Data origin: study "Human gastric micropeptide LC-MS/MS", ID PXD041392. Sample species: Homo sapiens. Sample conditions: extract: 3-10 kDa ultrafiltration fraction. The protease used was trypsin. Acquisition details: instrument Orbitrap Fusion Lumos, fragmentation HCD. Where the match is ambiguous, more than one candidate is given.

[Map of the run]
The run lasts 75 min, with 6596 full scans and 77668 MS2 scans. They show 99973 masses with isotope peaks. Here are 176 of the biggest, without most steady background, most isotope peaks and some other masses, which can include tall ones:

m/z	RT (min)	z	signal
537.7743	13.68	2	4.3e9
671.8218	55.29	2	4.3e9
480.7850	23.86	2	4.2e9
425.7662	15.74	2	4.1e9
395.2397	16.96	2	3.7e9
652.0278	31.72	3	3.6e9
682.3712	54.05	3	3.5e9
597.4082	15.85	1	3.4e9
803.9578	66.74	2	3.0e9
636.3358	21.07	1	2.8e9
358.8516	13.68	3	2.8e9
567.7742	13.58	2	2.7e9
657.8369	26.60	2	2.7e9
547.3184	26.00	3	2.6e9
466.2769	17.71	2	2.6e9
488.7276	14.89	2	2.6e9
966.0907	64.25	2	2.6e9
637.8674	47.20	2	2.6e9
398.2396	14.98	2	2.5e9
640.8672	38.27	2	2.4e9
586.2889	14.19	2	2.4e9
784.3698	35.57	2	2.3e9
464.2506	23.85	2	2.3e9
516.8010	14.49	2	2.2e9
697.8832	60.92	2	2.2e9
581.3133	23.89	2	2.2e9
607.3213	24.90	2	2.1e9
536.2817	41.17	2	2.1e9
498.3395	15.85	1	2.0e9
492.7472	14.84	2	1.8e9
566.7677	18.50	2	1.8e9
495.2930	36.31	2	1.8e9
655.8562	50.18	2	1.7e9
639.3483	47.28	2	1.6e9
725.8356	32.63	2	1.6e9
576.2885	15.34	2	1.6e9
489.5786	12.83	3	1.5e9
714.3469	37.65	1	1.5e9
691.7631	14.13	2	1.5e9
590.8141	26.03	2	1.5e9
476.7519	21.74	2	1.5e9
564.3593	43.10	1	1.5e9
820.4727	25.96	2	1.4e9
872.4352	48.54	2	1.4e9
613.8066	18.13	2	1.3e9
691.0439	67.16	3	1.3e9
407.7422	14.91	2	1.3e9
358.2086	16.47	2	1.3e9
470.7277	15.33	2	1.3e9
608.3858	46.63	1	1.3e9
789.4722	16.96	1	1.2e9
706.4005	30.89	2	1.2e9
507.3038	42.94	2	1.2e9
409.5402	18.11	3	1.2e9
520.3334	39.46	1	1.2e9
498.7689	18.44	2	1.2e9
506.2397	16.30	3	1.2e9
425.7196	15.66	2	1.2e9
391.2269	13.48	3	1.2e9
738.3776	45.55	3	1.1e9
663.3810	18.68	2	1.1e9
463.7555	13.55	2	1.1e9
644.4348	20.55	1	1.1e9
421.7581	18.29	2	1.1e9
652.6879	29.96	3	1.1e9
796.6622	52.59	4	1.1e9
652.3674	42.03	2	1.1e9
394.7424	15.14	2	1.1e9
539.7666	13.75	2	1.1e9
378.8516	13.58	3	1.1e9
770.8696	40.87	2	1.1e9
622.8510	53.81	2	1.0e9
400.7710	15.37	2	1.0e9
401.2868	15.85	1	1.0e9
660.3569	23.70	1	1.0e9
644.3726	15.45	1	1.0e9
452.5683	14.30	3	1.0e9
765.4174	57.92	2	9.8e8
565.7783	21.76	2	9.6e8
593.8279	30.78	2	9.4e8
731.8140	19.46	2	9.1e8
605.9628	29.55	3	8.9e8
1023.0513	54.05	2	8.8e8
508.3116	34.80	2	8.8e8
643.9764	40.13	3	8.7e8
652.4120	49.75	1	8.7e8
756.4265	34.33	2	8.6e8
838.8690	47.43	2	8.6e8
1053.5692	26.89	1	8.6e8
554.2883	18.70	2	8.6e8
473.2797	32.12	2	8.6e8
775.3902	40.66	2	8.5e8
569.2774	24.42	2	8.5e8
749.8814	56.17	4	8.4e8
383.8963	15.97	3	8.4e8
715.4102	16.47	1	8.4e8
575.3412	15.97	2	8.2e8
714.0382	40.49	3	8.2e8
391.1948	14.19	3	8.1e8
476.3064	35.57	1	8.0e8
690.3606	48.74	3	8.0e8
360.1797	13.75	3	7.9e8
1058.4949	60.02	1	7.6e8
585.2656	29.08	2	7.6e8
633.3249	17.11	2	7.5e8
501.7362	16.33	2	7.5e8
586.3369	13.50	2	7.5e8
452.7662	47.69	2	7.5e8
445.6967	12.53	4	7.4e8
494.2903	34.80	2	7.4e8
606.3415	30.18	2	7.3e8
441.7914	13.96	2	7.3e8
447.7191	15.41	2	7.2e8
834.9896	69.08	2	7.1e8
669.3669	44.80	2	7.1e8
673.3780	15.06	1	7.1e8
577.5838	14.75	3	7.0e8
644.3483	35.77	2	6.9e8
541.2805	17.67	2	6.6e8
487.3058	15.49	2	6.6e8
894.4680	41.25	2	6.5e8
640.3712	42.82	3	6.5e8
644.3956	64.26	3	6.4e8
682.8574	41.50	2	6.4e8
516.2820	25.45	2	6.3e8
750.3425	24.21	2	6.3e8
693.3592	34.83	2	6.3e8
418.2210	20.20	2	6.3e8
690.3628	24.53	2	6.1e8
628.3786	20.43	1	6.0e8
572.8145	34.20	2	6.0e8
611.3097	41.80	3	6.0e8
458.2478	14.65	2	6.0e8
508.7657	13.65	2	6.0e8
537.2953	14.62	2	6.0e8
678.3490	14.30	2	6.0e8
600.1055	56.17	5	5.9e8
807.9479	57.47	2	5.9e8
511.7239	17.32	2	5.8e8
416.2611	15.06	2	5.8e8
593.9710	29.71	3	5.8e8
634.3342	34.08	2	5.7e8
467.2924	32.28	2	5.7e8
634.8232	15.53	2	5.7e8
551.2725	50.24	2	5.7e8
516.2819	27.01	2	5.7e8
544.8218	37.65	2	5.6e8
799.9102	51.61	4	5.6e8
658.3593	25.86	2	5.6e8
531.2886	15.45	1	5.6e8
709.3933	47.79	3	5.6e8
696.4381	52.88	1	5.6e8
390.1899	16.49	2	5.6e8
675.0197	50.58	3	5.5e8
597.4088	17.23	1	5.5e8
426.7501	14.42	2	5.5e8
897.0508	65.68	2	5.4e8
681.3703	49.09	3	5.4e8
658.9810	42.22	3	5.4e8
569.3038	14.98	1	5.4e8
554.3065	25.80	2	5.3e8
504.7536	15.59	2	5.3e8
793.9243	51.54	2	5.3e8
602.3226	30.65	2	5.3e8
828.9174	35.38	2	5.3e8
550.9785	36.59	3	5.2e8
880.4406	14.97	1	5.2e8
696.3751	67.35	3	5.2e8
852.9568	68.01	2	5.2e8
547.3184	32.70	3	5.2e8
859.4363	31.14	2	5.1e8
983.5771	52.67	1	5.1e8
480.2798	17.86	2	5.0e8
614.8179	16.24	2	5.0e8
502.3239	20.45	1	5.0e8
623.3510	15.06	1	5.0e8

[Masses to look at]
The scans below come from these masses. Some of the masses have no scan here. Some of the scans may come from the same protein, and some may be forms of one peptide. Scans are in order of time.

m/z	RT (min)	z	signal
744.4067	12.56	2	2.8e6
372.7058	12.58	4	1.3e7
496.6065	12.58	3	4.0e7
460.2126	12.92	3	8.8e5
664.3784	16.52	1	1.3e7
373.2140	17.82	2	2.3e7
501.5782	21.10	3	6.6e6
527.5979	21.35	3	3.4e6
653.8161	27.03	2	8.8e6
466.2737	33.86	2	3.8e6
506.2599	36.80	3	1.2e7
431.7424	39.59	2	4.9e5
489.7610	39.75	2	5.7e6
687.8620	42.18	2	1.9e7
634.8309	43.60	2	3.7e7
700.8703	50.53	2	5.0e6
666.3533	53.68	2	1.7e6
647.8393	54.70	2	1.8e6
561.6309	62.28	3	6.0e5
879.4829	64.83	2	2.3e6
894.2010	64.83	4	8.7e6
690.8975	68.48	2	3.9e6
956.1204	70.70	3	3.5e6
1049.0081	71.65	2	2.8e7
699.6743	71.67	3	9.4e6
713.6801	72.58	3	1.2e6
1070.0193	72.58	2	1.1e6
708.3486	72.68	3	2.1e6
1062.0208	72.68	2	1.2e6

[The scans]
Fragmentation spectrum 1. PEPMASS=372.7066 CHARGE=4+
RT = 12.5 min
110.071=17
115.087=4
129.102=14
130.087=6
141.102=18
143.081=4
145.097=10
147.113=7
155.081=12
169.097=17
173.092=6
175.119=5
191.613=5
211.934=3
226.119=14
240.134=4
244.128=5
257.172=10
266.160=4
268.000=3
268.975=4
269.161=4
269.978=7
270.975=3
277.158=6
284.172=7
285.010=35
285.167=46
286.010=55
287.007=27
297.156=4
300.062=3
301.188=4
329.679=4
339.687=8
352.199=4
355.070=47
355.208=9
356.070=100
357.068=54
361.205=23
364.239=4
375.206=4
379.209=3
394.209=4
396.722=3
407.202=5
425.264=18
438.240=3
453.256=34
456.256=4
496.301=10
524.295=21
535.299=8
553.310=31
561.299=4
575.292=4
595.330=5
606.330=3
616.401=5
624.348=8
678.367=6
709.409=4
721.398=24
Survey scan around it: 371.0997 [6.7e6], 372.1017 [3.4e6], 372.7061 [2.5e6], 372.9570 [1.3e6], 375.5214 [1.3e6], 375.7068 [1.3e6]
Peak labels:
* 147.11 = y1
* 284.17 = y2
* 355.21 = y3
* 456.26 = y4
* 553.31 = y5
* 277.16 = y5 2+
* 624.35 = y6
* 721.40 = y7
* 361.21 = y7 2+
* 396.72 = y8 2+
* 285.17 = b3
* 191.61 = b4 2+
* 453.26 = b5
* 524.30 = b6
* 595.33 = b7
* 129.10 = y1-H2O
* 130.09 = y1-NH3
* 266.16 = y2-H2O
* 535.30 = y5-H2O
* 606.33 = y6-H2O
* 352.20 = y7-H2O 2+
* 678.37 = b8-H2O
* 339.69 = b8-H2O 2+
* 375.21 = b9-H2O 2+
* 257.17 = a3
* 425.26 = a5
* 496.30 = a6
* 226.12 = internal GAP
* 240.13 = internal APA
* 244.13 = internal AAT
* 297.16 = internal GAPA
* 407.20 = internal PTAH
* 575.29 = internal PAPTAH
* 110.07 = immonium H
Assignment: RGAPAAATAPAPTAHK
Chance of being right: 0.99
From: Histone H1.10 (H1-10, Q92522)

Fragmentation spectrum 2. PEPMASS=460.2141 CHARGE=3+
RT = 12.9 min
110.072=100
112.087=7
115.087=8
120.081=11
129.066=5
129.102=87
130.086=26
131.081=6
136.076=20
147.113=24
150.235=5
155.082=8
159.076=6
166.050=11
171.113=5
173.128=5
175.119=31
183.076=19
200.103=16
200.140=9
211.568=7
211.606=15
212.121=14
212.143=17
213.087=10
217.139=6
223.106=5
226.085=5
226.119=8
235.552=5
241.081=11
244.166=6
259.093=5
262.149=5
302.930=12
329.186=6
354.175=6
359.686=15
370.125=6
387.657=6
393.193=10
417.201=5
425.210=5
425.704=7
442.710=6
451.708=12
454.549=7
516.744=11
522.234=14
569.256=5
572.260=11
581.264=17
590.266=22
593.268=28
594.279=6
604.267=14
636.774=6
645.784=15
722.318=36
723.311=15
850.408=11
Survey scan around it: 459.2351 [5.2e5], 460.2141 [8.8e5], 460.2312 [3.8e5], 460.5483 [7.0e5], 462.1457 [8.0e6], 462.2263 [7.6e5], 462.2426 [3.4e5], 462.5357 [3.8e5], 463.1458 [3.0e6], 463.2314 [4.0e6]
Peak labels:
* 175.12 = y1
* 262.15 = y2
* 393.19 = y3
* 522.23 = y4
* 593.27 = y5
* 722.32 = y6
* 850.41 = y7
* 425.70 = y7 2+
* 590.27 = y10 2+
* 200.10 = b2
* 417.20 = y7-NH3 2+
* 516.74 = y9-H2O 2+
* 581.26 = y10-H2O 2+
* 645.78 = y11-NH3 2+
* 183.08 = b2-NH3
* 112.09 = immonium R-NH3
Assignment: AQEEAKEAEMSR
Chance of being right: 0.99
From: DnaJ homolog subfamily C member 9 (DNAJC9, Q8WXX5)

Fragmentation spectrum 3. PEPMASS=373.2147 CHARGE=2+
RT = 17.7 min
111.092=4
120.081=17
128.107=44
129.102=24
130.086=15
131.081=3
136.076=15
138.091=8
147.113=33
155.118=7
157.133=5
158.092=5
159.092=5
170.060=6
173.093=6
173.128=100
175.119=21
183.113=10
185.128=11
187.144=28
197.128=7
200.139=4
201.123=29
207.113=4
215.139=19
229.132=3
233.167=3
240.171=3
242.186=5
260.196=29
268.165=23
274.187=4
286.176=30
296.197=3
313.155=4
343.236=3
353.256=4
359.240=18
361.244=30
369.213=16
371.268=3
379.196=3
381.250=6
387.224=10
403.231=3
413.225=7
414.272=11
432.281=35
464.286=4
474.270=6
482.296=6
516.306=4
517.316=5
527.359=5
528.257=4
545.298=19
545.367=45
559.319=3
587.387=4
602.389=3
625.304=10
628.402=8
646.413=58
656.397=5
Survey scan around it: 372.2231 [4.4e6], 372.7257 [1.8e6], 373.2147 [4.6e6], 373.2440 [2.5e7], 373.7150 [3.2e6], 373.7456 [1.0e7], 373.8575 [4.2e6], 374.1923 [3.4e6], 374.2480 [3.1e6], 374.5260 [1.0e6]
Peak labels:
* 175.12 = y1
* 359.24 = y3
* 474.27 = y4
* 545.30 = y5
* 201.12 = b2
* 158.09 = y1-NH3
* 229.13 = y2-NH3
* 183.11 = b2-H2O
* 173.13 = a2
Assignment: SLADIAR
Chance of being right: 0.15
Close rivals: [Acetyl]-KTAAAGGK (0.15); another sequence or form (0.70)

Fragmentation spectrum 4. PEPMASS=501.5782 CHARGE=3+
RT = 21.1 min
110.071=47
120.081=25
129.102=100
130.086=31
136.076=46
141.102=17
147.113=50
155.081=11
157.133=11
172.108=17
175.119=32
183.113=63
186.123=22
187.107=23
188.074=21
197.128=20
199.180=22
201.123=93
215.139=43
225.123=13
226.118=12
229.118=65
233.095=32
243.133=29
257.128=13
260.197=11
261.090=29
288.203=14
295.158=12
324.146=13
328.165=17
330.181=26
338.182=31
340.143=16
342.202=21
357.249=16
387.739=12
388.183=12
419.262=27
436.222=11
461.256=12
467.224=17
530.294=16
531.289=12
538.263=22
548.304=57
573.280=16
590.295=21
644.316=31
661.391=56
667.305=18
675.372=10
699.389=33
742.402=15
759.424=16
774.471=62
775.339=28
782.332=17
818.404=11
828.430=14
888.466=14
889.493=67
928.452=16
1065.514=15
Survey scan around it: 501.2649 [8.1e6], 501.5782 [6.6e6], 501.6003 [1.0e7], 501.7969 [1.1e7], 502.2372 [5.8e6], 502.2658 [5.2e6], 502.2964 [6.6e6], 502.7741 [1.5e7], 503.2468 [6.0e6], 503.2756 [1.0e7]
Peak labels:
* 175.12 = y1
* 338.18 = y2
* 467.22 = y3
* 538.26 = y4
* 667.31 = y5
* 782.33 = y6
* 243.13 = b2
* 342.20 = b3
* 225.12 = b2-H2O
* 590.30 = b5-H2O
* 818.40 = b7-H2O
* 215.14 = a2
* 110.07 = immonium H
* 136.08 = immonium Y
Assignment: Q[Deamidated]LVHELDEAEYR
Chance of being right: 0.98
From: Proteasome activator complex subunit 1 (PSME1, Q06323)

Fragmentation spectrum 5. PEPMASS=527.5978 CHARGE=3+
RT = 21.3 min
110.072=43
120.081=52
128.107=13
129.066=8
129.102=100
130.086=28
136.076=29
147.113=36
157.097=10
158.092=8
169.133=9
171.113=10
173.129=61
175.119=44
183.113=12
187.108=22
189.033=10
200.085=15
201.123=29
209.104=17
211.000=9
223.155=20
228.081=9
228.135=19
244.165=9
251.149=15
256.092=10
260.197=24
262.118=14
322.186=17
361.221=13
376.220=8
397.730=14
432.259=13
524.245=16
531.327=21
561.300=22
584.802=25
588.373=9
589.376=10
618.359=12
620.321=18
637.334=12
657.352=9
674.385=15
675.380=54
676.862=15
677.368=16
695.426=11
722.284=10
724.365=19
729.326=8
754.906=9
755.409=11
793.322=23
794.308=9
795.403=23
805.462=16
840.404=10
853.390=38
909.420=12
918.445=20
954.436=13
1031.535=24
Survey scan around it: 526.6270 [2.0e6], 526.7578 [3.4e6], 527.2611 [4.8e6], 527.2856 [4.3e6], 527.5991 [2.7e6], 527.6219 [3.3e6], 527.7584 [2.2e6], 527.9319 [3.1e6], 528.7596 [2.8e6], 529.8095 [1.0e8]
Peak labels:
* 175.12 = y1
* 361.22 = y3
* 531.33 = y5
* 618.36 = y6
* 675.38 = y7
* 722.28 = b6
* 793.32 = b7
* 158.09 = y1-NH3
* 729.33 = b7-CH4SO
Assignment: KMM[Oxidation]ADEALGSGLVSR
Chance of being right: 0.55
Close rivals: KM[Oxidation]MADEALGSGLVSR (0.35)
From: Delta(3,5)-Delta(2,4)-dienoyl-CoA isomerase, mitochondrial (ECH1, Q13011)

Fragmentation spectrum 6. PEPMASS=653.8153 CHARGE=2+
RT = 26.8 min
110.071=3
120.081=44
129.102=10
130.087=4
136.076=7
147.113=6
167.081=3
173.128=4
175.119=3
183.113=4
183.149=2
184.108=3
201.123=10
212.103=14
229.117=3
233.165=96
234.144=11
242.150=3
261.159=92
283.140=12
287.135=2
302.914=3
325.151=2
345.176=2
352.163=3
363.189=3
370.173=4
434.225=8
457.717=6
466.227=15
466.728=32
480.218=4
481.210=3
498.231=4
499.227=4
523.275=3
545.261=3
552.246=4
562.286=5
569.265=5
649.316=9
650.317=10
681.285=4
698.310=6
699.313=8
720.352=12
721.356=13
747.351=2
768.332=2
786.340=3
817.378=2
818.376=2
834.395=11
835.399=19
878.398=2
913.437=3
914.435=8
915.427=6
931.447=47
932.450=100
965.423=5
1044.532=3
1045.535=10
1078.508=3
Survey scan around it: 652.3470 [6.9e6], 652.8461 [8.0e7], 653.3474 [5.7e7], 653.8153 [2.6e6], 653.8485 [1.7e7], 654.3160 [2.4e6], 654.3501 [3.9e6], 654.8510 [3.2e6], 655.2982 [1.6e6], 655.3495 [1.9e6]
Peak labels:
* 147.11 = y1
* 747.35 = y6
* 878.40 = y7
* 965.42 = y8
* 1078.51 = y9
* 229.12 = b2
* 129.10 = y1-H2O
* 130.09 = y1-NH3
* 201.12 = a2
Assignment: EVLSMDDEIQK
Chance of being right: 0.90
From: Glutamine--fructose-6-phosphate aminotransferase [isomerizing] 1 (GFPT1, Q06210)
Probable second peptide in the scan: FLIPNASQAESK [z=2] - y2 234.14, b2 261.16, y3 363.19, y4 434.23, y5 562.29, y6 649.32, y7 720.35, y8 834.40, y9 931.45, y10 1044.53

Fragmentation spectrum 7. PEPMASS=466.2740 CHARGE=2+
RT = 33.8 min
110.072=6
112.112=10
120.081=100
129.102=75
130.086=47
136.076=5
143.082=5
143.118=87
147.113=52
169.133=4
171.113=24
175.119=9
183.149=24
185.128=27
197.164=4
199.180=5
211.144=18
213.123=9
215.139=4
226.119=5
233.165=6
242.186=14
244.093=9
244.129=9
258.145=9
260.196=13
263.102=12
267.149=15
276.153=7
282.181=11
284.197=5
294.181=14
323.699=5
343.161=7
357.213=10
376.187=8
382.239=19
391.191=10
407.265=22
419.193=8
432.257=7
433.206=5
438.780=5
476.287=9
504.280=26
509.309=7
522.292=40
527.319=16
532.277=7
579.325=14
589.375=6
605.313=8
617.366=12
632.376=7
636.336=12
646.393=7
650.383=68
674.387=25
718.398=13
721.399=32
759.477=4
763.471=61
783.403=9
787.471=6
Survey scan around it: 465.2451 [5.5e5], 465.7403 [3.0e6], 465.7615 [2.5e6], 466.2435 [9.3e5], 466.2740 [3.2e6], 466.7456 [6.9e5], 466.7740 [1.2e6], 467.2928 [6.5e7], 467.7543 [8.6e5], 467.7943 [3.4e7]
Peak labels:
* 175.12 = y1
* 432.26 = y4
* 579.33 = y5
* 721.40 = y7
* 211.14 = b2
* 282.18 = b3
* 112.11 = a1
* 183.15 = a2
* 120.08 = immonium F
Assignment: [Delta:H(2)C(2)]-LAAAFAVSR
Chance of being right: 0.50
Close rivals: another sequence or form (0.50)
From: Trifunctional enzyme subunit beta, mitochondrial (HADHB, P55084), if the peptide is right

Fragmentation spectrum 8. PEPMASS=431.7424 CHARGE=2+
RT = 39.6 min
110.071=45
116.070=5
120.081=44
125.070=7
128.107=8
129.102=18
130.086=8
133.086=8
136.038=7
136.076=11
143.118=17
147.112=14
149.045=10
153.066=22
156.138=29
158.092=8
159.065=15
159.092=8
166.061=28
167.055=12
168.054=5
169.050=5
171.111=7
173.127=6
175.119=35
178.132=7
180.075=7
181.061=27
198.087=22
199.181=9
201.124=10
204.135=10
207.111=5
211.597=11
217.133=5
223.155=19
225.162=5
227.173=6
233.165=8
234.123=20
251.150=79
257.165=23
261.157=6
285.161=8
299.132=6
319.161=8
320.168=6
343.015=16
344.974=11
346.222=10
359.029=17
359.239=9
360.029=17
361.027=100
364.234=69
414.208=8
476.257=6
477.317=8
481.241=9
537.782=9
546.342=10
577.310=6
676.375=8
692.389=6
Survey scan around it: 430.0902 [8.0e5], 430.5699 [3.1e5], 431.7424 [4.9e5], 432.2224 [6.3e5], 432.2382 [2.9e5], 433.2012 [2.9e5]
Peak labels: no ion series assigned
Assignment: unknown

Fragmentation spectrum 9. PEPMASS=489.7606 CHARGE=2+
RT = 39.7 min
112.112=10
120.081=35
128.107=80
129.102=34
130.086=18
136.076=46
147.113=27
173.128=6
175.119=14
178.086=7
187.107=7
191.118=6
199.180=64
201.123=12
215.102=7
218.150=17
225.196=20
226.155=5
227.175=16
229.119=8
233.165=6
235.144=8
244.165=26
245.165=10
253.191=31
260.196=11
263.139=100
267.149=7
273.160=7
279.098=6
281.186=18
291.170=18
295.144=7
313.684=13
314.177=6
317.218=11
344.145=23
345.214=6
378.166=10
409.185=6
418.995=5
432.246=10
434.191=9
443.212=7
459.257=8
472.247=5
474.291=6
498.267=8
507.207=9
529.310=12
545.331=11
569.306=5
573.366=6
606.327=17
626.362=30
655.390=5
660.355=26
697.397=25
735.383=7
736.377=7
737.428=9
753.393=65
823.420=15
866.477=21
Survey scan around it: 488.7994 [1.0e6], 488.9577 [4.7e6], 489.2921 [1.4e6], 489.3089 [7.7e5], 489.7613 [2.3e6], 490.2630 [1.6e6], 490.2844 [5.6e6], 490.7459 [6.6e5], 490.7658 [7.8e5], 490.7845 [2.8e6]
Peak labels:
* 147.11 = y1
* 218.15 = y2
* 317.22 = y3
* 432.25 = y4
* 545.33 = y5
* 660.36 = y6
* 823.42 = y7
* 434.19 = b3
* 129.10 = y1-H2O
* 130.09 = y1-NH3
* 201.12 = y2-NH3
* 128.11 = a1
* 291.17 = a2
* 344.15 = internal DID
* 443.21 = internal DIDV
* 507.21 = internal YDID
* 136.08 = immonium Y
Assignment: [Acetyl]-LYDIDVAK
Chance of being right: 0.90
From: Large ribosomal subunit protein uL23 (RPL23A, P62750)

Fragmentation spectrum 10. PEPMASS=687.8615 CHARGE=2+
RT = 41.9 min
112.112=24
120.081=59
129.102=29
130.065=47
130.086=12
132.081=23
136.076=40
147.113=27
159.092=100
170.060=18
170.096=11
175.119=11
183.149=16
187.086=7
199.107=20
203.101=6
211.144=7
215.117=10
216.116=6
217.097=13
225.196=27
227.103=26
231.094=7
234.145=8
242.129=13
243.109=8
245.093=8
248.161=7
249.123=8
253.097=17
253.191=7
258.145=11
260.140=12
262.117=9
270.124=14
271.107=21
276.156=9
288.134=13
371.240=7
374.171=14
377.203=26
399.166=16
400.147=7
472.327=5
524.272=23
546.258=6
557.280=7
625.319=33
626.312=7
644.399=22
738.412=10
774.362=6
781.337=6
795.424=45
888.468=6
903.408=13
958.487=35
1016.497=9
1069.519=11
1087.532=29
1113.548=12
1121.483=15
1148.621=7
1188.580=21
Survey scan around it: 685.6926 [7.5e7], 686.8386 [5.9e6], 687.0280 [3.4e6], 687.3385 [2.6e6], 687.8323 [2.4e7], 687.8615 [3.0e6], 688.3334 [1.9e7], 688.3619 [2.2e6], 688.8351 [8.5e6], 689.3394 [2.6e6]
Peak labels:
* 147.11 = y1
* 248.16 = y2
* 644.40 = y6
* 888.47 = y8
* 1148.62 = y10
* 227.10 = b2
* 374.17 = b3
* 129.10 = y1-H2O
* 130.09 = y1-NH3
* 199.11 = a2
* 120.08 = immonium F
Assignment: PEFLEDPSVLTK
Chance of being right: 0.99
From: Lamina-associated polypeptide 2, isoform alpha (TMPO, P42166)
Probable second peptide in the scan: WTEYGLTFTEK [z=2] - y2 276.16, b2 288.13, y3 377.20, y4 524.27, y5 625.32, y7 795.42, y8 958.49, y9 1087.53, y10 1188.58

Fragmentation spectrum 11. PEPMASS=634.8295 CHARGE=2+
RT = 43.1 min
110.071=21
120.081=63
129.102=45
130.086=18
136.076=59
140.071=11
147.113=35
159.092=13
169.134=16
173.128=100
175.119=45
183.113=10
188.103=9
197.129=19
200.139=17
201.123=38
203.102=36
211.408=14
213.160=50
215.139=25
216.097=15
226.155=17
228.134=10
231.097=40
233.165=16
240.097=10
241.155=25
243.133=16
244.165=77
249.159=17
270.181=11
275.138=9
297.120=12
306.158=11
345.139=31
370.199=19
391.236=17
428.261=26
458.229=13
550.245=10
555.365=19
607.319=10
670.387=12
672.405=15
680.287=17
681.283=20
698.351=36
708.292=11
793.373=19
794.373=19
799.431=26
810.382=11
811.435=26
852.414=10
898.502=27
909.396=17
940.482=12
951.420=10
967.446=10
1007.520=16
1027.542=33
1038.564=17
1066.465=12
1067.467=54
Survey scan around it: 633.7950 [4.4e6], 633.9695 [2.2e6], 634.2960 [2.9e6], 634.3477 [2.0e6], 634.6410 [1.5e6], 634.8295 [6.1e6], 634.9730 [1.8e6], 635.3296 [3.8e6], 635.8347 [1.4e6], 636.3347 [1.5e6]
Peak labels:
* 147.11 = y1
* 244.17 = y2
* 391.24 = y3
* 698.35 = y6
* 811.44 = y7
* 1038.56 = y9
* 231.10 = b2
* 345.14 = b3
* 458.23 = b4
* 129.10 = y1-H2O
* 130.09 = y1-NH3
* 226.16 = y2-H2O
* 203.10 = a2
* 120.08 = immonium F
* 136.08 = immonium Y
Assignment: TENLLGSYFPK
Chance of being right: 0.99
From: Proteasome activator complex subunit 1 (PSME1, Q06323)

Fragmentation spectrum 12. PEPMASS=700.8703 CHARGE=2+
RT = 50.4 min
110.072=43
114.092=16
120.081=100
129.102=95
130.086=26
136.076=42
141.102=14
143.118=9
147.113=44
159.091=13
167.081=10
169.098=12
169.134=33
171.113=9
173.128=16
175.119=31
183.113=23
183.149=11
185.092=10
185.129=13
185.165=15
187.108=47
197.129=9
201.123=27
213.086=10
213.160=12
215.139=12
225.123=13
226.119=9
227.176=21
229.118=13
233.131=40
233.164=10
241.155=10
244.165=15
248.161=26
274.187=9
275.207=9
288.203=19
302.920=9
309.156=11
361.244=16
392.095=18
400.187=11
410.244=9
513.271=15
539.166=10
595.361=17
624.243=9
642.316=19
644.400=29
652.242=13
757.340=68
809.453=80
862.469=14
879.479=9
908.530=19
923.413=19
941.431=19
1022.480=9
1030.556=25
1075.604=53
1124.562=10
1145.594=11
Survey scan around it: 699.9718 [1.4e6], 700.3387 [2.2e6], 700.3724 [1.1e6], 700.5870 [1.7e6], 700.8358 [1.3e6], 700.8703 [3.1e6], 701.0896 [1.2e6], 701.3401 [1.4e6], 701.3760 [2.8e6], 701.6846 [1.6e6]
Against scan 10, the neutral mass is about 26.02 Da heavier. The peaks in common include that scan's y1, y2 and y6. Moved by the same mass: that scan's b3 to 400.19.
Peak labels:
* 147.11 = y1
* 248.16 = y2
* 361.24 = y3
* 644.40 = y6
* 400.19 = b3
* 513.27 = b4
* 642.32 = b5
* 757.34 = b6
* 941.43 = b8
* 129.10 = y1-H2O
* 130.09 = y1-NH3
* 923.41 = b8-H2O
* 1022.48 = b9-H2O
* 225.12 = a2
* 120.08 = immonium F
Assignment: [Delta:H(2)C(2)]-PEFLEDPSVLTK
Chance of being right: 0.85
Close rivals: another sequence or form (0.15)
From: Lamina-associated polypeptide 2, isoform alpha (TMPO, P42166)

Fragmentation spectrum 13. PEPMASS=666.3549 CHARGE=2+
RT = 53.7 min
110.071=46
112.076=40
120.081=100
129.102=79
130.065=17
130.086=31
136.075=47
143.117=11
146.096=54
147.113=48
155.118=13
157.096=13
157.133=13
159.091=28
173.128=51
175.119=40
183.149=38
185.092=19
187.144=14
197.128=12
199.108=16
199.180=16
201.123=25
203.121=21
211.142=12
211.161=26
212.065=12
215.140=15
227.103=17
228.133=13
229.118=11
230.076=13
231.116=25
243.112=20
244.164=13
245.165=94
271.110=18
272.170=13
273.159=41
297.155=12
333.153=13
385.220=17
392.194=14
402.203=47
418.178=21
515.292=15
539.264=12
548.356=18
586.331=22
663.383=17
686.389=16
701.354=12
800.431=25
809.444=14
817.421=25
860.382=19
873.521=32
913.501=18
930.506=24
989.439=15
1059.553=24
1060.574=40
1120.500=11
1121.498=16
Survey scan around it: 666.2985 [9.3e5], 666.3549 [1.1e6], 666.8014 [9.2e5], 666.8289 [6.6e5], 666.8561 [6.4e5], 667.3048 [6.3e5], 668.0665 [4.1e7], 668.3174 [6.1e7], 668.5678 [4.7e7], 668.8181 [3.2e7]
Peak labels:
* 147.11 = y1
* 385.22 = y3
* 686.39 = y6
* 817.42 = y7
* 930.51 = y8
* 1059.55 = y9
* 273.16 = b2
* 402.20 = b3
* 515.29 = b4
* 129.10 = y1-H2O
* 130.09 = y1-NH3
* 245.17 = a2
* 110.07 = immonium H
* 120.08 = immonium F
Assignment: [Delta:H(2)C(2)]-VFELMTSLHTK
Chance of being right: 0.85
Close rivals: another sequence or form (0.15)
From: Proteasome activator complex subunit 1 (PSME1, Q06323)

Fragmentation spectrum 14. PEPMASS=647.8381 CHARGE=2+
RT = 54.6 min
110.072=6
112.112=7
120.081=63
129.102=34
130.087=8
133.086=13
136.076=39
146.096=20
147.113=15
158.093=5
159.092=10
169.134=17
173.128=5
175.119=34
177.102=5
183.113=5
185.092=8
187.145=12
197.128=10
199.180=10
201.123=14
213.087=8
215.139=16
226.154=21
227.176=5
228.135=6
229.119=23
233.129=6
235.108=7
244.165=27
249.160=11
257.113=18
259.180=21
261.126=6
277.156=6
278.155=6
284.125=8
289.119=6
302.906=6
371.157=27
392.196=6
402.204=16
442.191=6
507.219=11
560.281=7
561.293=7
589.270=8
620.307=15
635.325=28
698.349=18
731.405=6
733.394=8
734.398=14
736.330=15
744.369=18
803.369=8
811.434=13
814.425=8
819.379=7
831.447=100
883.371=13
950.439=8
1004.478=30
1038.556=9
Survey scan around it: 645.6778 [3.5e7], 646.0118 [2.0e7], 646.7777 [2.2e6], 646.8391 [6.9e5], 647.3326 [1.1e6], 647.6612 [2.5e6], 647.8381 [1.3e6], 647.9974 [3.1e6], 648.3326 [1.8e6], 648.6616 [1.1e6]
Against scan 11, this peptide measures about 26.02 Da heavier. Recurring here: scan 11's y1, y2, y6, y7 and y9. Moved by the same mass: scan 11's b2 to 257.11, b3 to 371.16.
Peak labels:
* 147.11 = y1
* 244.17 = y2
* 698.35 = y6
* 811.43 = y7
* 1038.56 = y9
* 257.11 = b2
* 371.16 = b3
* 129.10 = y1-H2O
* 130.09 = y1-NH3
* 226.15 = y2-H2O
* 229.12 = a2
* 120.08 = immonium F
* 136.08 = immonium Y
Assignment: [Delta:H(2)C(2)]-TENLLGSYFPK
Chance of being right: 0.85
Close rivals: another sequence or form (0.15)
From: Proteasome activator complex subunit 1 (PSME1, Q06323)

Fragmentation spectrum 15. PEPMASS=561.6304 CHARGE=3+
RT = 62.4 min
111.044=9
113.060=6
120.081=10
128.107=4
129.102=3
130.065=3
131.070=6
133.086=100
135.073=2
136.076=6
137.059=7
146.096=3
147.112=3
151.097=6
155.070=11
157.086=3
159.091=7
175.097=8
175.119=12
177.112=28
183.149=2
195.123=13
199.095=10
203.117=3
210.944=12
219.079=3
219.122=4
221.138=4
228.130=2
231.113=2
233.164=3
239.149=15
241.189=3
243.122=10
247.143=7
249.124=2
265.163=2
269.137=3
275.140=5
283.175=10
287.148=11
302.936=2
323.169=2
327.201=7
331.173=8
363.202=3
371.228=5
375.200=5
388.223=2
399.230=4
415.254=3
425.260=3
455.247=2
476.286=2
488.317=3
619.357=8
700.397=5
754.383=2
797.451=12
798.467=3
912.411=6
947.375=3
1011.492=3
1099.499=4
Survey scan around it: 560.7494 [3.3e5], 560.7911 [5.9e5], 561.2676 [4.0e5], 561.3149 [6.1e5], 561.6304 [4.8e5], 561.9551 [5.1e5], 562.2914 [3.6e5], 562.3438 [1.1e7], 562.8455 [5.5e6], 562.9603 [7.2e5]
Peak labels:
* 175.12 = y1
* 488.32 = y4
* 700.40 = y6
* 797.45 = y7
* 399.23 = y7 2+
* 219.08 = a2
Assignment: DMEALNVLPPDVLTR
Chance of being right: 0.90
From: Cysteine--tRNA ligase, cytoplasmic (CARS1, P49589)

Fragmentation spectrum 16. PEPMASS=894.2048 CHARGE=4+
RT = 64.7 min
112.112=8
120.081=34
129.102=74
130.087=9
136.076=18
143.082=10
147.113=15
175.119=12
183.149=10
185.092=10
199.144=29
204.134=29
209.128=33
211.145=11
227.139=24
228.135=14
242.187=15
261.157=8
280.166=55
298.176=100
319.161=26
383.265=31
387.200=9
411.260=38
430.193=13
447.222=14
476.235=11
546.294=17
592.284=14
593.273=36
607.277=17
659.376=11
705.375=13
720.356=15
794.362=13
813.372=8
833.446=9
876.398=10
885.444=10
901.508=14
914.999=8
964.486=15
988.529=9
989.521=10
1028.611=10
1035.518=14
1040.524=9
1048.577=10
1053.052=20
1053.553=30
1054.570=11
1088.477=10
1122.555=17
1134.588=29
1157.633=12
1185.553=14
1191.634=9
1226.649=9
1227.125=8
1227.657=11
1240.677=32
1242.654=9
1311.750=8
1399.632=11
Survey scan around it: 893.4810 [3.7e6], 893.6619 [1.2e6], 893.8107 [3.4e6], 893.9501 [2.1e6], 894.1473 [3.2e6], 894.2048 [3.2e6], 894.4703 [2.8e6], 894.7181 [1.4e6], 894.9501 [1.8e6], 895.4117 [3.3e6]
Peak labels:
* 147.11 = y1
* 476.24 = y4
* 607.28 = y5
* 720.36 = y6
* 833.45 = y7
* 964.49 = y8
* 1035.52 = y9
* 1122.56 = y10
* 242.19 = b2
* 1054.57 = b20 2+
* 1226.65 = b24 2+
* 129.10 = y1-H2O
* 130.09 = y1-NH3
* 989.52 = b19-NH3 2+
* 120.08 = immonium F
* 136.08 = immonium Y
Assignment: LKPAFIKPYGTVTAAN[Deamidated]SSFLTDGASAMLIMAEEK
Chance of being right: 0.65
Close rivals: another sequence or form (0.35)
From: Trifunctional enzyme subunit beta, mitochondrial (HADHB, P55084), if the peptide is right

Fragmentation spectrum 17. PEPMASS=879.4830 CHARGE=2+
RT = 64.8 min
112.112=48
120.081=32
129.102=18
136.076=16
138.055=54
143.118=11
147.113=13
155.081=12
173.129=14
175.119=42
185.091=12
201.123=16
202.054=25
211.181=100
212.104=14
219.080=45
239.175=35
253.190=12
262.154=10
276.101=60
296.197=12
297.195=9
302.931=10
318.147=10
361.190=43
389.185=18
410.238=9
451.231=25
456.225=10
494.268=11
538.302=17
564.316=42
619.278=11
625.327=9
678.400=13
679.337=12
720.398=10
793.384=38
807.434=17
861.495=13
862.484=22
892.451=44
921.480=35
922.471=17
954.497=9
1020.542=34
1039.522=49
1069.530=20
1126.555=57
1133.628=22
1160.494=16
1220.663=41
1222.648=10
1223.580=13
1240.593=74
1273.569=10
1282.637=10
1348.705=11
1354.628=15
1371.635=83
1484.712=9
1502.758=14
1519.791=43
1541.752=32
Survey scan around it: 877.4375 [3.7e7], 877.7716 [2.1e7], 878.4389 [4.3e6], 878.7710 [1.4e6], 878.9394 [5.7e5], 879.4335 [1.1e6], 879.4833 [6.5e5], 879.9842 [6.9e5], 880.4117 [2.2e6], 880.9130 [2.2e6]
Peak labels:
* 175.12 = y1
* 494.27 = y4
* 678.40 = y6
* 807.43 = y7
* 921.48 = y8
* 1020.54 = y9
* 1133.63 = y10
* 1220.66 = y11
* 1348.71 = y12
* 1519.79 = y14
* 239.18 = b2
* 296.20 = b3
* 410.24 = b4
* 538.30 = b5
* 625.33 = b6
* 1502.76 = y14-NH3
* 720.40 = b7-H2O
* 211.18 = a2
* 120.08 = immonium F
Assignment: [Delta:H(2)C(2)]-VIGNQSLVNELAFTAR
Chance of being right: 0.85
Close rivals: another sequence or form (0.15)
From: Delta(3,5)-Delta(2,4)-dienoyl-CoA isomerase, mitochondrial (ECH1, Q13011)

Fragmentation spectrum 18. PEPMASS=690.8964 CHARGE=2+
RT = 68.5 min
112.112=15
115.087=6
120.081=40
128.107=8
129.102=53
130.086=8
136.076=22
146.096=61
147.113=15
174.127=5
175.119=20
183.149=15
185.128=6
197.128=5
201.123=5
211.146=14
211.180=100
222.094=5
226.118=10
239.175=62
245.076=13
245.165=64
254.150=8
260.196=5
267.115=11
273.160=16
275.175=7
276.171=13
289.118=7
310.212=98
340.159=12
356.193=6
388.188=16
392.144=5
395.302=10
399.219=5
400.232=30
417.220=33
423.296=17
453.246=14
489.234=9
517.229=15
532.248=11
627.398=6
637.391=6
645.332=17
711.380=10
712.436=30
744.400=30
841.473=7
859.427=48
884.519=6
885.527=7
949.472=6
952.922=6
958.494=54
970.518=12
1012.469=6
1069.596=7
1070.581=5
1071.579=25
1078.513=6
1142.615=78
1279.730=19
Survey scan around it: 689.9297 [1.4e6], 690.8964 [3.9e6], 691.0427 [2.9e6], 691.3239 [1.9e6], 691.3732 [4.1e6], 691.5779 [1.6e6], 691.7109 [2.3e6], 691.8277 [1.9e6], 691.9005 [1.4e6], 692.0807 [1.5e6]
Peak labels:
* 175.12 = y1
* 417.22 = y3
* 532.25 = y4
* 645.33 = y5
* 744.40 = y6
* 859.43 = y7
* 958.49 = y8
* 1071.58 = y9
* 1142.62 = y10
* 239.18 = b2
* 310.21 = b3
* 423.30 = b4
* 637.39 = b6
* 112.11 = a1
* 211.18 = a2
* 395.30 = a4
* 185.13 = internal AI
Assignment: [Delta:H(2)C(2)]-LVAIVDVIDQNR
Chance of being right: 0.80
Close rivals: another sequence or form (0.20)
From: Large ribosomal subunit protein eL14 (RPL14, P50914), if the peptide is right

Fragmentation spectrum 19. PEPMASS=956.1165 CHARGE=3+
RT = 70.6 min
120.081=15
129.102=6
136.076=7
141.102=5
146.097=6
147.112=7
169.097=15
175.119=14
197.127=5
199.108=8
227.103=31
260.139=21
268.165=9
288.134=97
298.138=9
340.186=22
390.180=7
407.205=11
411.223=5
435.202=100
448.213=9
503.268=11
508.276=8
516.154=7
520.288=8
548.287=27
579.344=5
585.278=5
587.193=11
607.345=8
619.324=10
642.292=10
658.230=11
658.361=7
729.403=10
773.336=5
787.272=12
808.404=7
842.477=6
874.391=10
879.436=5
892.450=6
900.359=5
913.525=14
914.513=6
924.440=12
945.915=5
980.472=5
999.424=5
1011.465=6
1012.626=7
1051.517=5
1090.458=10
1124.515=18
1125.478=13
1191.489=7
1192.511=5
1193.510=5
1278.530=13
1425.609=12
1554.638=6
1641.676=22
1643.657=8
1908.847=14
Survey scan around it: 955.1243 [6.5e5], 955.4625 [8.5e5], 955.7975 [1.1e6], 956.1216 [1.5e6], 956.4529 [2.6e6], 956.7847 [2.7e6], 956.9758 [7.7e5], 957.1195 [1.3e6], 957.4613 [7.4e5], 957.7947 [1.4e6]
Peak labels:
* 175.12 = y1
* 448.21 = y4
* 585.28 = y5
* 642.29 = y6
* 773.34 = y7
* 874.39 = y8
* 1090.46 = y10
* 1191.49 = y11
* 1278.53 = y12
* 1425.61 = y13
* 1554.64 = y14
* 1641.68 = y15
* 1908.85 = y18
* 1011.47 = y19 2+
* 1124.52 = y21 2+
* 288.13 = b2
* 435.20 = b3
* 548.29 = b4
* 619.32 = b5
* 945.92 = y18-H2O 2+
* 146.10 = a1
* 260.14 = a2
* 407.21 = a3
* 520.29 = a4
* 141.10 = internal AP-CO
* 169.10 = internal AP
* 199.11 = internal PE-CO
* 227.10 = internal PE
* 268.17 = internal PAV
* 298.14 = internal APE
* 340.19 = internal PEL
* 411.22 = internal LAPE
* 508.28 = internal PELPA
* 607.35 = internal PELPAV
* 120.08 = immonium F
Assignment: [Delta:H(2)C(2)]-FNFLAPELPAVSEFSTSETMGHSADR
Chance of being right: 0.90
From: Trifunctional enzyme subunit beta, mitochondrial (HADHB, P55084)

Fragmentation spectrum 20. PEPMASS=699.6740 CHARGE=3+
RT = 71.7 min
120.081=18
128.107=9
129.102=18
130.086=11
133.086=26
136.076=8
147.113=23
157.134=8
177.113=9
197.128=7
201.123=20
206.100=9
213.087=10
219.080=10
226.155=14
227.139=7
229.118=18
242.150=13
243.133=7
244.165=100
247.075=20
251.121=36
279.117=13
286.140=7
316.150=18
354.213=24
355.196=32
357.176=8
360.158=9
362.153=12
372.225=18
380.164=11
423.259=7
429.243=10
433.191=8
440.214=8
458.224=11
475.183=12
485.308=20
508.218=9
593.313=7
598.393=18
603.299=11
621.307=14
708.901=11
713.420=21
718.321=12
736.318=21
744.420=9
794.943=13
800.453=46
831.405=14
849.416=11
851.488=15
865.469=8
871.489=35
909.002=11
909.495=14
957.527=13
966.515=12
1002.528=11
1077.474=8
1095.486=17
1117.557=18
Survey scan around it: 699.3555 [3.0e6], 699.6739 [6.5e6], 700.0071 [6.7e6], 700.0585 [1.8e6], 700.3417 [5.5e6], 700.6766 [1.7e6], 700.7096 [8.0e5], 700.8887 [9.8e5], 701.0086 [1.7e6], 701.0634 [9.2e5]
Peak labels:
* 147.11 = y1
* 244.17 = y2
* 372.23 = y3
* 485.31 = y4
* 598.39 = y5
* 713.42 = y6
* 800.45 = y7
* 871.49 = y8
* 1002.53 = y9
* 1117.56 = y10
* 279.12 = b2
* 380.16 = b3
* 508.22 = b5
* 621.31 = b6
* 849.42 = b8
* 1095.49 = b10
* 129.10 = y1-H2O
* 130.09 = y1-NH3
* 226.16 = y2-H2O
* 227.14 = y2-NH3
* 354.21 = y3-H2O
* 355.20 = y3-NH3
* 362.15 = b3-H2O
* 433.19 = b4-H2O
* 603.30 = b6-H2O
* 718.32 = b7-H2O
* 831.41 = b8-H2O
* 1077.47 = b10-H2O
* 251.12 = a2
* 593.31 = a6
* 201.12 = internal ID-CO
* 219.08 = internal MD-CO
* 229.12 = internal ID
* 242.15 = internal LQ
* 247.08 = internal MD
* 286.14 = internal GID
* 316.15 = internal SDI
* 357.18 = internal AGID
* 360.16 = internal DLM
* 475.18 = internal DLMD
* 120.08 = immonium F
Assignment: MFTAGIDLMDMASDILQPK
Chance of being right: 0.99
From: Delta(3,5)-Delta(2,4)-dienoyl-CoA isomerase, mitochondrial (ECH1, Q13011)

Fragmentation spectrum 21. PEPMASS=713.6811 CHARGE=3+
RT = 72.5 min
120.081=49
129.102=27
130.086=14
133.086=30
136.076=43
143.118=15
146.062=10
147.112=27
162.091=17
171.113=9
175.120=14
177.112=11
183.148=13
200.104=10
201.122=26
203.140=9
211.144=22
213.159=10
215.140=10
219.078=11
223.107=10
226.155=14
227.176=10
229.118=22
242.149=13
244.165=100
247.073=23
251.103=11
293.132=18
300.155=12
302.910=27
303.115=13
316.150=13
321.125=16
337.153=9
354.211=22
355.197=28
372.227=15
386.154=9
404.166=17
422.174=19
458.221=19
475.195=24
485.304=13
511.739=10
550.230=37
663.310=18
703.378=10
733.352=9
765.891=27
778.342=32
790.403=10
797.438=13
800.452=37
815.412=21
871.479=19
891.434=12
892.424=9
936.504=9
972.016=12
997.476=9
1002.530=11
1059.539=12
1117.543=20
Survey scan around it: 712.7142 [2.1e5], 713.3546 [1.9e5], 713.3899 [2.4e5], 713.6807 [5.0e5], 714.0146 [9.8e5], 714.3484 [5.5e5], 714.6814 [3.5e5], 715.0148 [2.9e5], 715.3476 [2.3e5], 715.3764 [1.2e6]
Relative to scan 20, the neutral mass is about 42.02 Da heavier. Shared peaks include that scan's y1, y2, y3, y4, y7, y8, y9 and y10. Moved by the same mass: scan 20's b3 to 422.17, b5 to 550.23, b8 to 891.43.
Peak labels:
* 147.11 = y1
* 244.17 = y2
* 372.23 = y3
* 485.30 = y4
* 800.45 = y7
* 871.48 = y8
* 1002.53 = y9
* 1117.54 = y10
* 321.13 = b2
* 422.17 = b3
* 550.23 = b5
* 663.31 = b6
* 778.34 = b7
* 891.43 = b8
* 129.10 = y1-H2O
* 130.09 = y1-NH3
* 226.16 = y2-H2O
* 354.21 = y3-H2O
* 355.20 = y3-NH3
* 815.41 = y15-NH3 2+
* 303.12 = b2-H2O
* 404.17 = b3-H2O
* 475.20 = b4-H2O
* 146.06 = a1
* 293.13 = a2
* 143.12 = internal GI-CO
* 171.11 = internal GI
* 201.12 = internal ID-CO
* 219.08 = internal MD-CO
* 227.18 = internal IL
* 229.12 = internal ID
* 242.15 = internal LQ
* 247.07 = internal MD
* 316.15 = internal SDI
* 120.08 = immonium F
Assignment: [Delta:H(2)C(2)]-M[Oxidation]FTAGIDLMDMASDILQPK
Chance of being right: 0.90
From: Delta(3,5)-Delta(2,4)-dienoyl-CoA isomerase, mitochondrial (ECH1, Q13011)

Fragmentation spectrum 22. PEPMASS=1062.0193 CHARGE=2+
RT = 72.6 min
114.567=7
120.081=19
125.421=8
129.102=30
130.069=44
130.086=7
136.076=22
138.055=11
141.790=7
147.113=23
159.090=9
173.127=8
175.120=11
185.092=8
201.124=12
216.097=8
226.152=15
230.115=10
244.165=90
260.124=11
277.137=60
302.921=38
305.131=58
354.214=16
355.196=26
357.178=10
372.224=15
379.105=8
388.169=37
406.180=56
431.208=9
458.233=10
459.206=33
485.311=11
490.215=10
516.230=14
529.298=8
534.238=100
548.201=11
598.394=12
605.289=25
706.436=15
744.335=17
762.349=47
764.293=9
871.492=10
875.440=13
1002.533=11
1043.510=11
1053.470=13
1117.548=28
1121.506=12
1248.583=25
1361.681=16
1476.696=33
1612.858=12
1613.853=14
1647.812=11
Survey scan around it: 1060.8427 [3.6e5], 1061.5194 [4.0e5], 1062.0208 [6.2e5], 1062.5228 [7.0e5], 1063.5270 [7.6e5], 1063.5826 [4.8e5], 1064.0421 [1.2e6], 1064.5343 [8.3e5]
Compared with scan 21, the neutral mass is about 16.00 Da lighter. Recurring here: scan 21's y1, y2, y3, y4, y8, y9 and y10. Moved by the same mass: that scan's b2 to 305.13, b3 to 406.18, b5 to 534.24, b7 to 762.35, b8 to 875.44.
Peak labels:
* 147.11 = y1
* 244.17 = y2
* 372.22 = y3
* 485.31 = y4
* 598.39 = y5
* 871.49 = y8
* 1002.53 = y9
* 1117.55 = y10
* 1248.58 = y11
* 1361.68 = y12
* 1476.70 = y13
* 305.13 = b2
* 406.18 = b3
* 534.24 = b5
* 762.35 = b7
* 875.44 = b8
* 1121.51 = b10
* 129.10 = y1-H2O
* 130.09 = y1-NH3
* 354.21 = y3-H2O
* 355.20 = y3-NH3
* 388.17 = b3-H2O
* 459.21 = b4-H2O
* 516.23 = b5-H2O
* 744.34 = b7-H2O
* 130.07 = a1
* 277.14 = a2
* 230.12 = internal TAG
* 357.18 = internal AGID
* 120.08 = immonium F
Assignment: [Delta:H(2)C(2)]-MFTAGIDLMDMASDILQPK
Chance of being right: 0.85
Close rivals: another sequence or form (0.15)
From: Delta(3,5)-Delta(2,4)-dienoyl-CoA isomerase, mitochondrial (ECH1, Q13011)

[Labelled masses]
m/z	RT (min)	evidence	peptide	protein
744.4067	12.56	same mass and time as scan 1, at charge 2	RGAPAAATAPAPTAHK	H1-10
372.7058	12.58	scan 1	RGAPAAATAPAPTAHK	H1-10
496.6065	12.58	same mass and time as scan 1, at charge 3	RGAPAAATAPAPTAHK	H1-10
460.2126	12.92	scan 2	AQEEAKEAEMSR	DNAJC9
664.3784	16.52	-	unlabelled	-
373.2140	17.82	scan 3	SLADIAR (only a guess)	-
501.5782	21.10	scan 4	Q[Deamidated]LVHELDEAEYR	PSME1
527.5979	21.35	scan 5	KMM[Oxidation]ADEALGSGLVSR (site uncertain)	ECH1
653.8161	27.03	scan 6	EVLSMDDEIQK	GFPT1
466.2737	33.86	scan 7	[Delta:H(2)C(2)]-LAAAFAVSR (uncertain)	HADHB, if the peptide is right
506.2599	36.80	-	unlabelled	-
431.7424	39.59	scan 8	unlabelled	-
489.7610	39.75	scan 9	[Acetyl]-LYDIDVAK	RPL23A
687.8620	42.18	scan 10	PEFLEDPSVLTK	TMPO
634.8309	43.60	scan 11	TENLLGSYFPK	PSME1
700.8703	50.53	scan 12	[Delta:H(2)C(2)]-PEFLEDPSVLTK	TMPO
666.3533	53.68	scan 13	[Delta:H(2)C(2)]-VFELMTSLHTK	PSME1
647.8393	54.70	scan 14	[Delta:H(2)C(2)]-TENLLGSYFPK	PSME1
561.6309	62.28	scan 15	DMEALNVLPPDVLTR	CARS1
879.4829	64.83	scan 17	[Delta:H(2)C(2)]-VIGNQSLVNELAFTAR	ECH1
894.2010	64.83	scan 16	LKPAFIKPYGTVTAAN[Deamidated]SSFLTDGASAMLIMAEEK (uncertain)	HADHB, if the peptide is right
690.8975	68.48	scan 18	[Delta:H(2)C(2)]-LVAIVDVIDQNR (uncertain)	RPL14, if the peptide is right
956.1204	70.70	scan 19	[Delta:H(2)C(2)]-FNFLAPELPAVSEFSTSETMGHSADR	HADHB
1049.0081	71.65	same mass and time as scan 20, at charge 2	MFTAGIDLMDMASDILQPK	ECH1
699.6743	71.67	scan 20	MFTAGIDLMDMASDILQPK	ECH1
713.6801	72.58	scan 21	[Delta:H(2)C(2)]-M[Oxidation]FTAGIDLMDMASDILQPK	ECH1
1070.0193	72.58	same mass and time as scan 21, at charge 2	[Delta:H(2)C(2)]-M[Oxidation]FTAGIDLMDMASDILQPK	ECH1
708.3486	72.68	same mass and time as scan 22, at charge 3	[Delta:H(2)C(2)]-MFTAGIDLMDMASDILQPK	ECH1
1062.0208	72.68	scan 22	[Delta:H(2)C(2)]-MFTAGIDLMDMASDILQPK	ECH1

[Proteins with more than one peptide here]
- Scans 4, 11, 13 and 14: 3 peptides of Proteasome activator complex subunit 1 (PSME1, Q06323). These scans cover residues 25-35, 156-166 and 199-210 of its 249 residues.
- Scans 5, 17, 20, 21 and 22: 3 peptides of Delta(3,5)-Delta(2,4)-dienoyl-CoA isomerase, mitochondrial (ECH1, Q13011). These scans cover residues 113-131 and 215-245 of its 328 residues.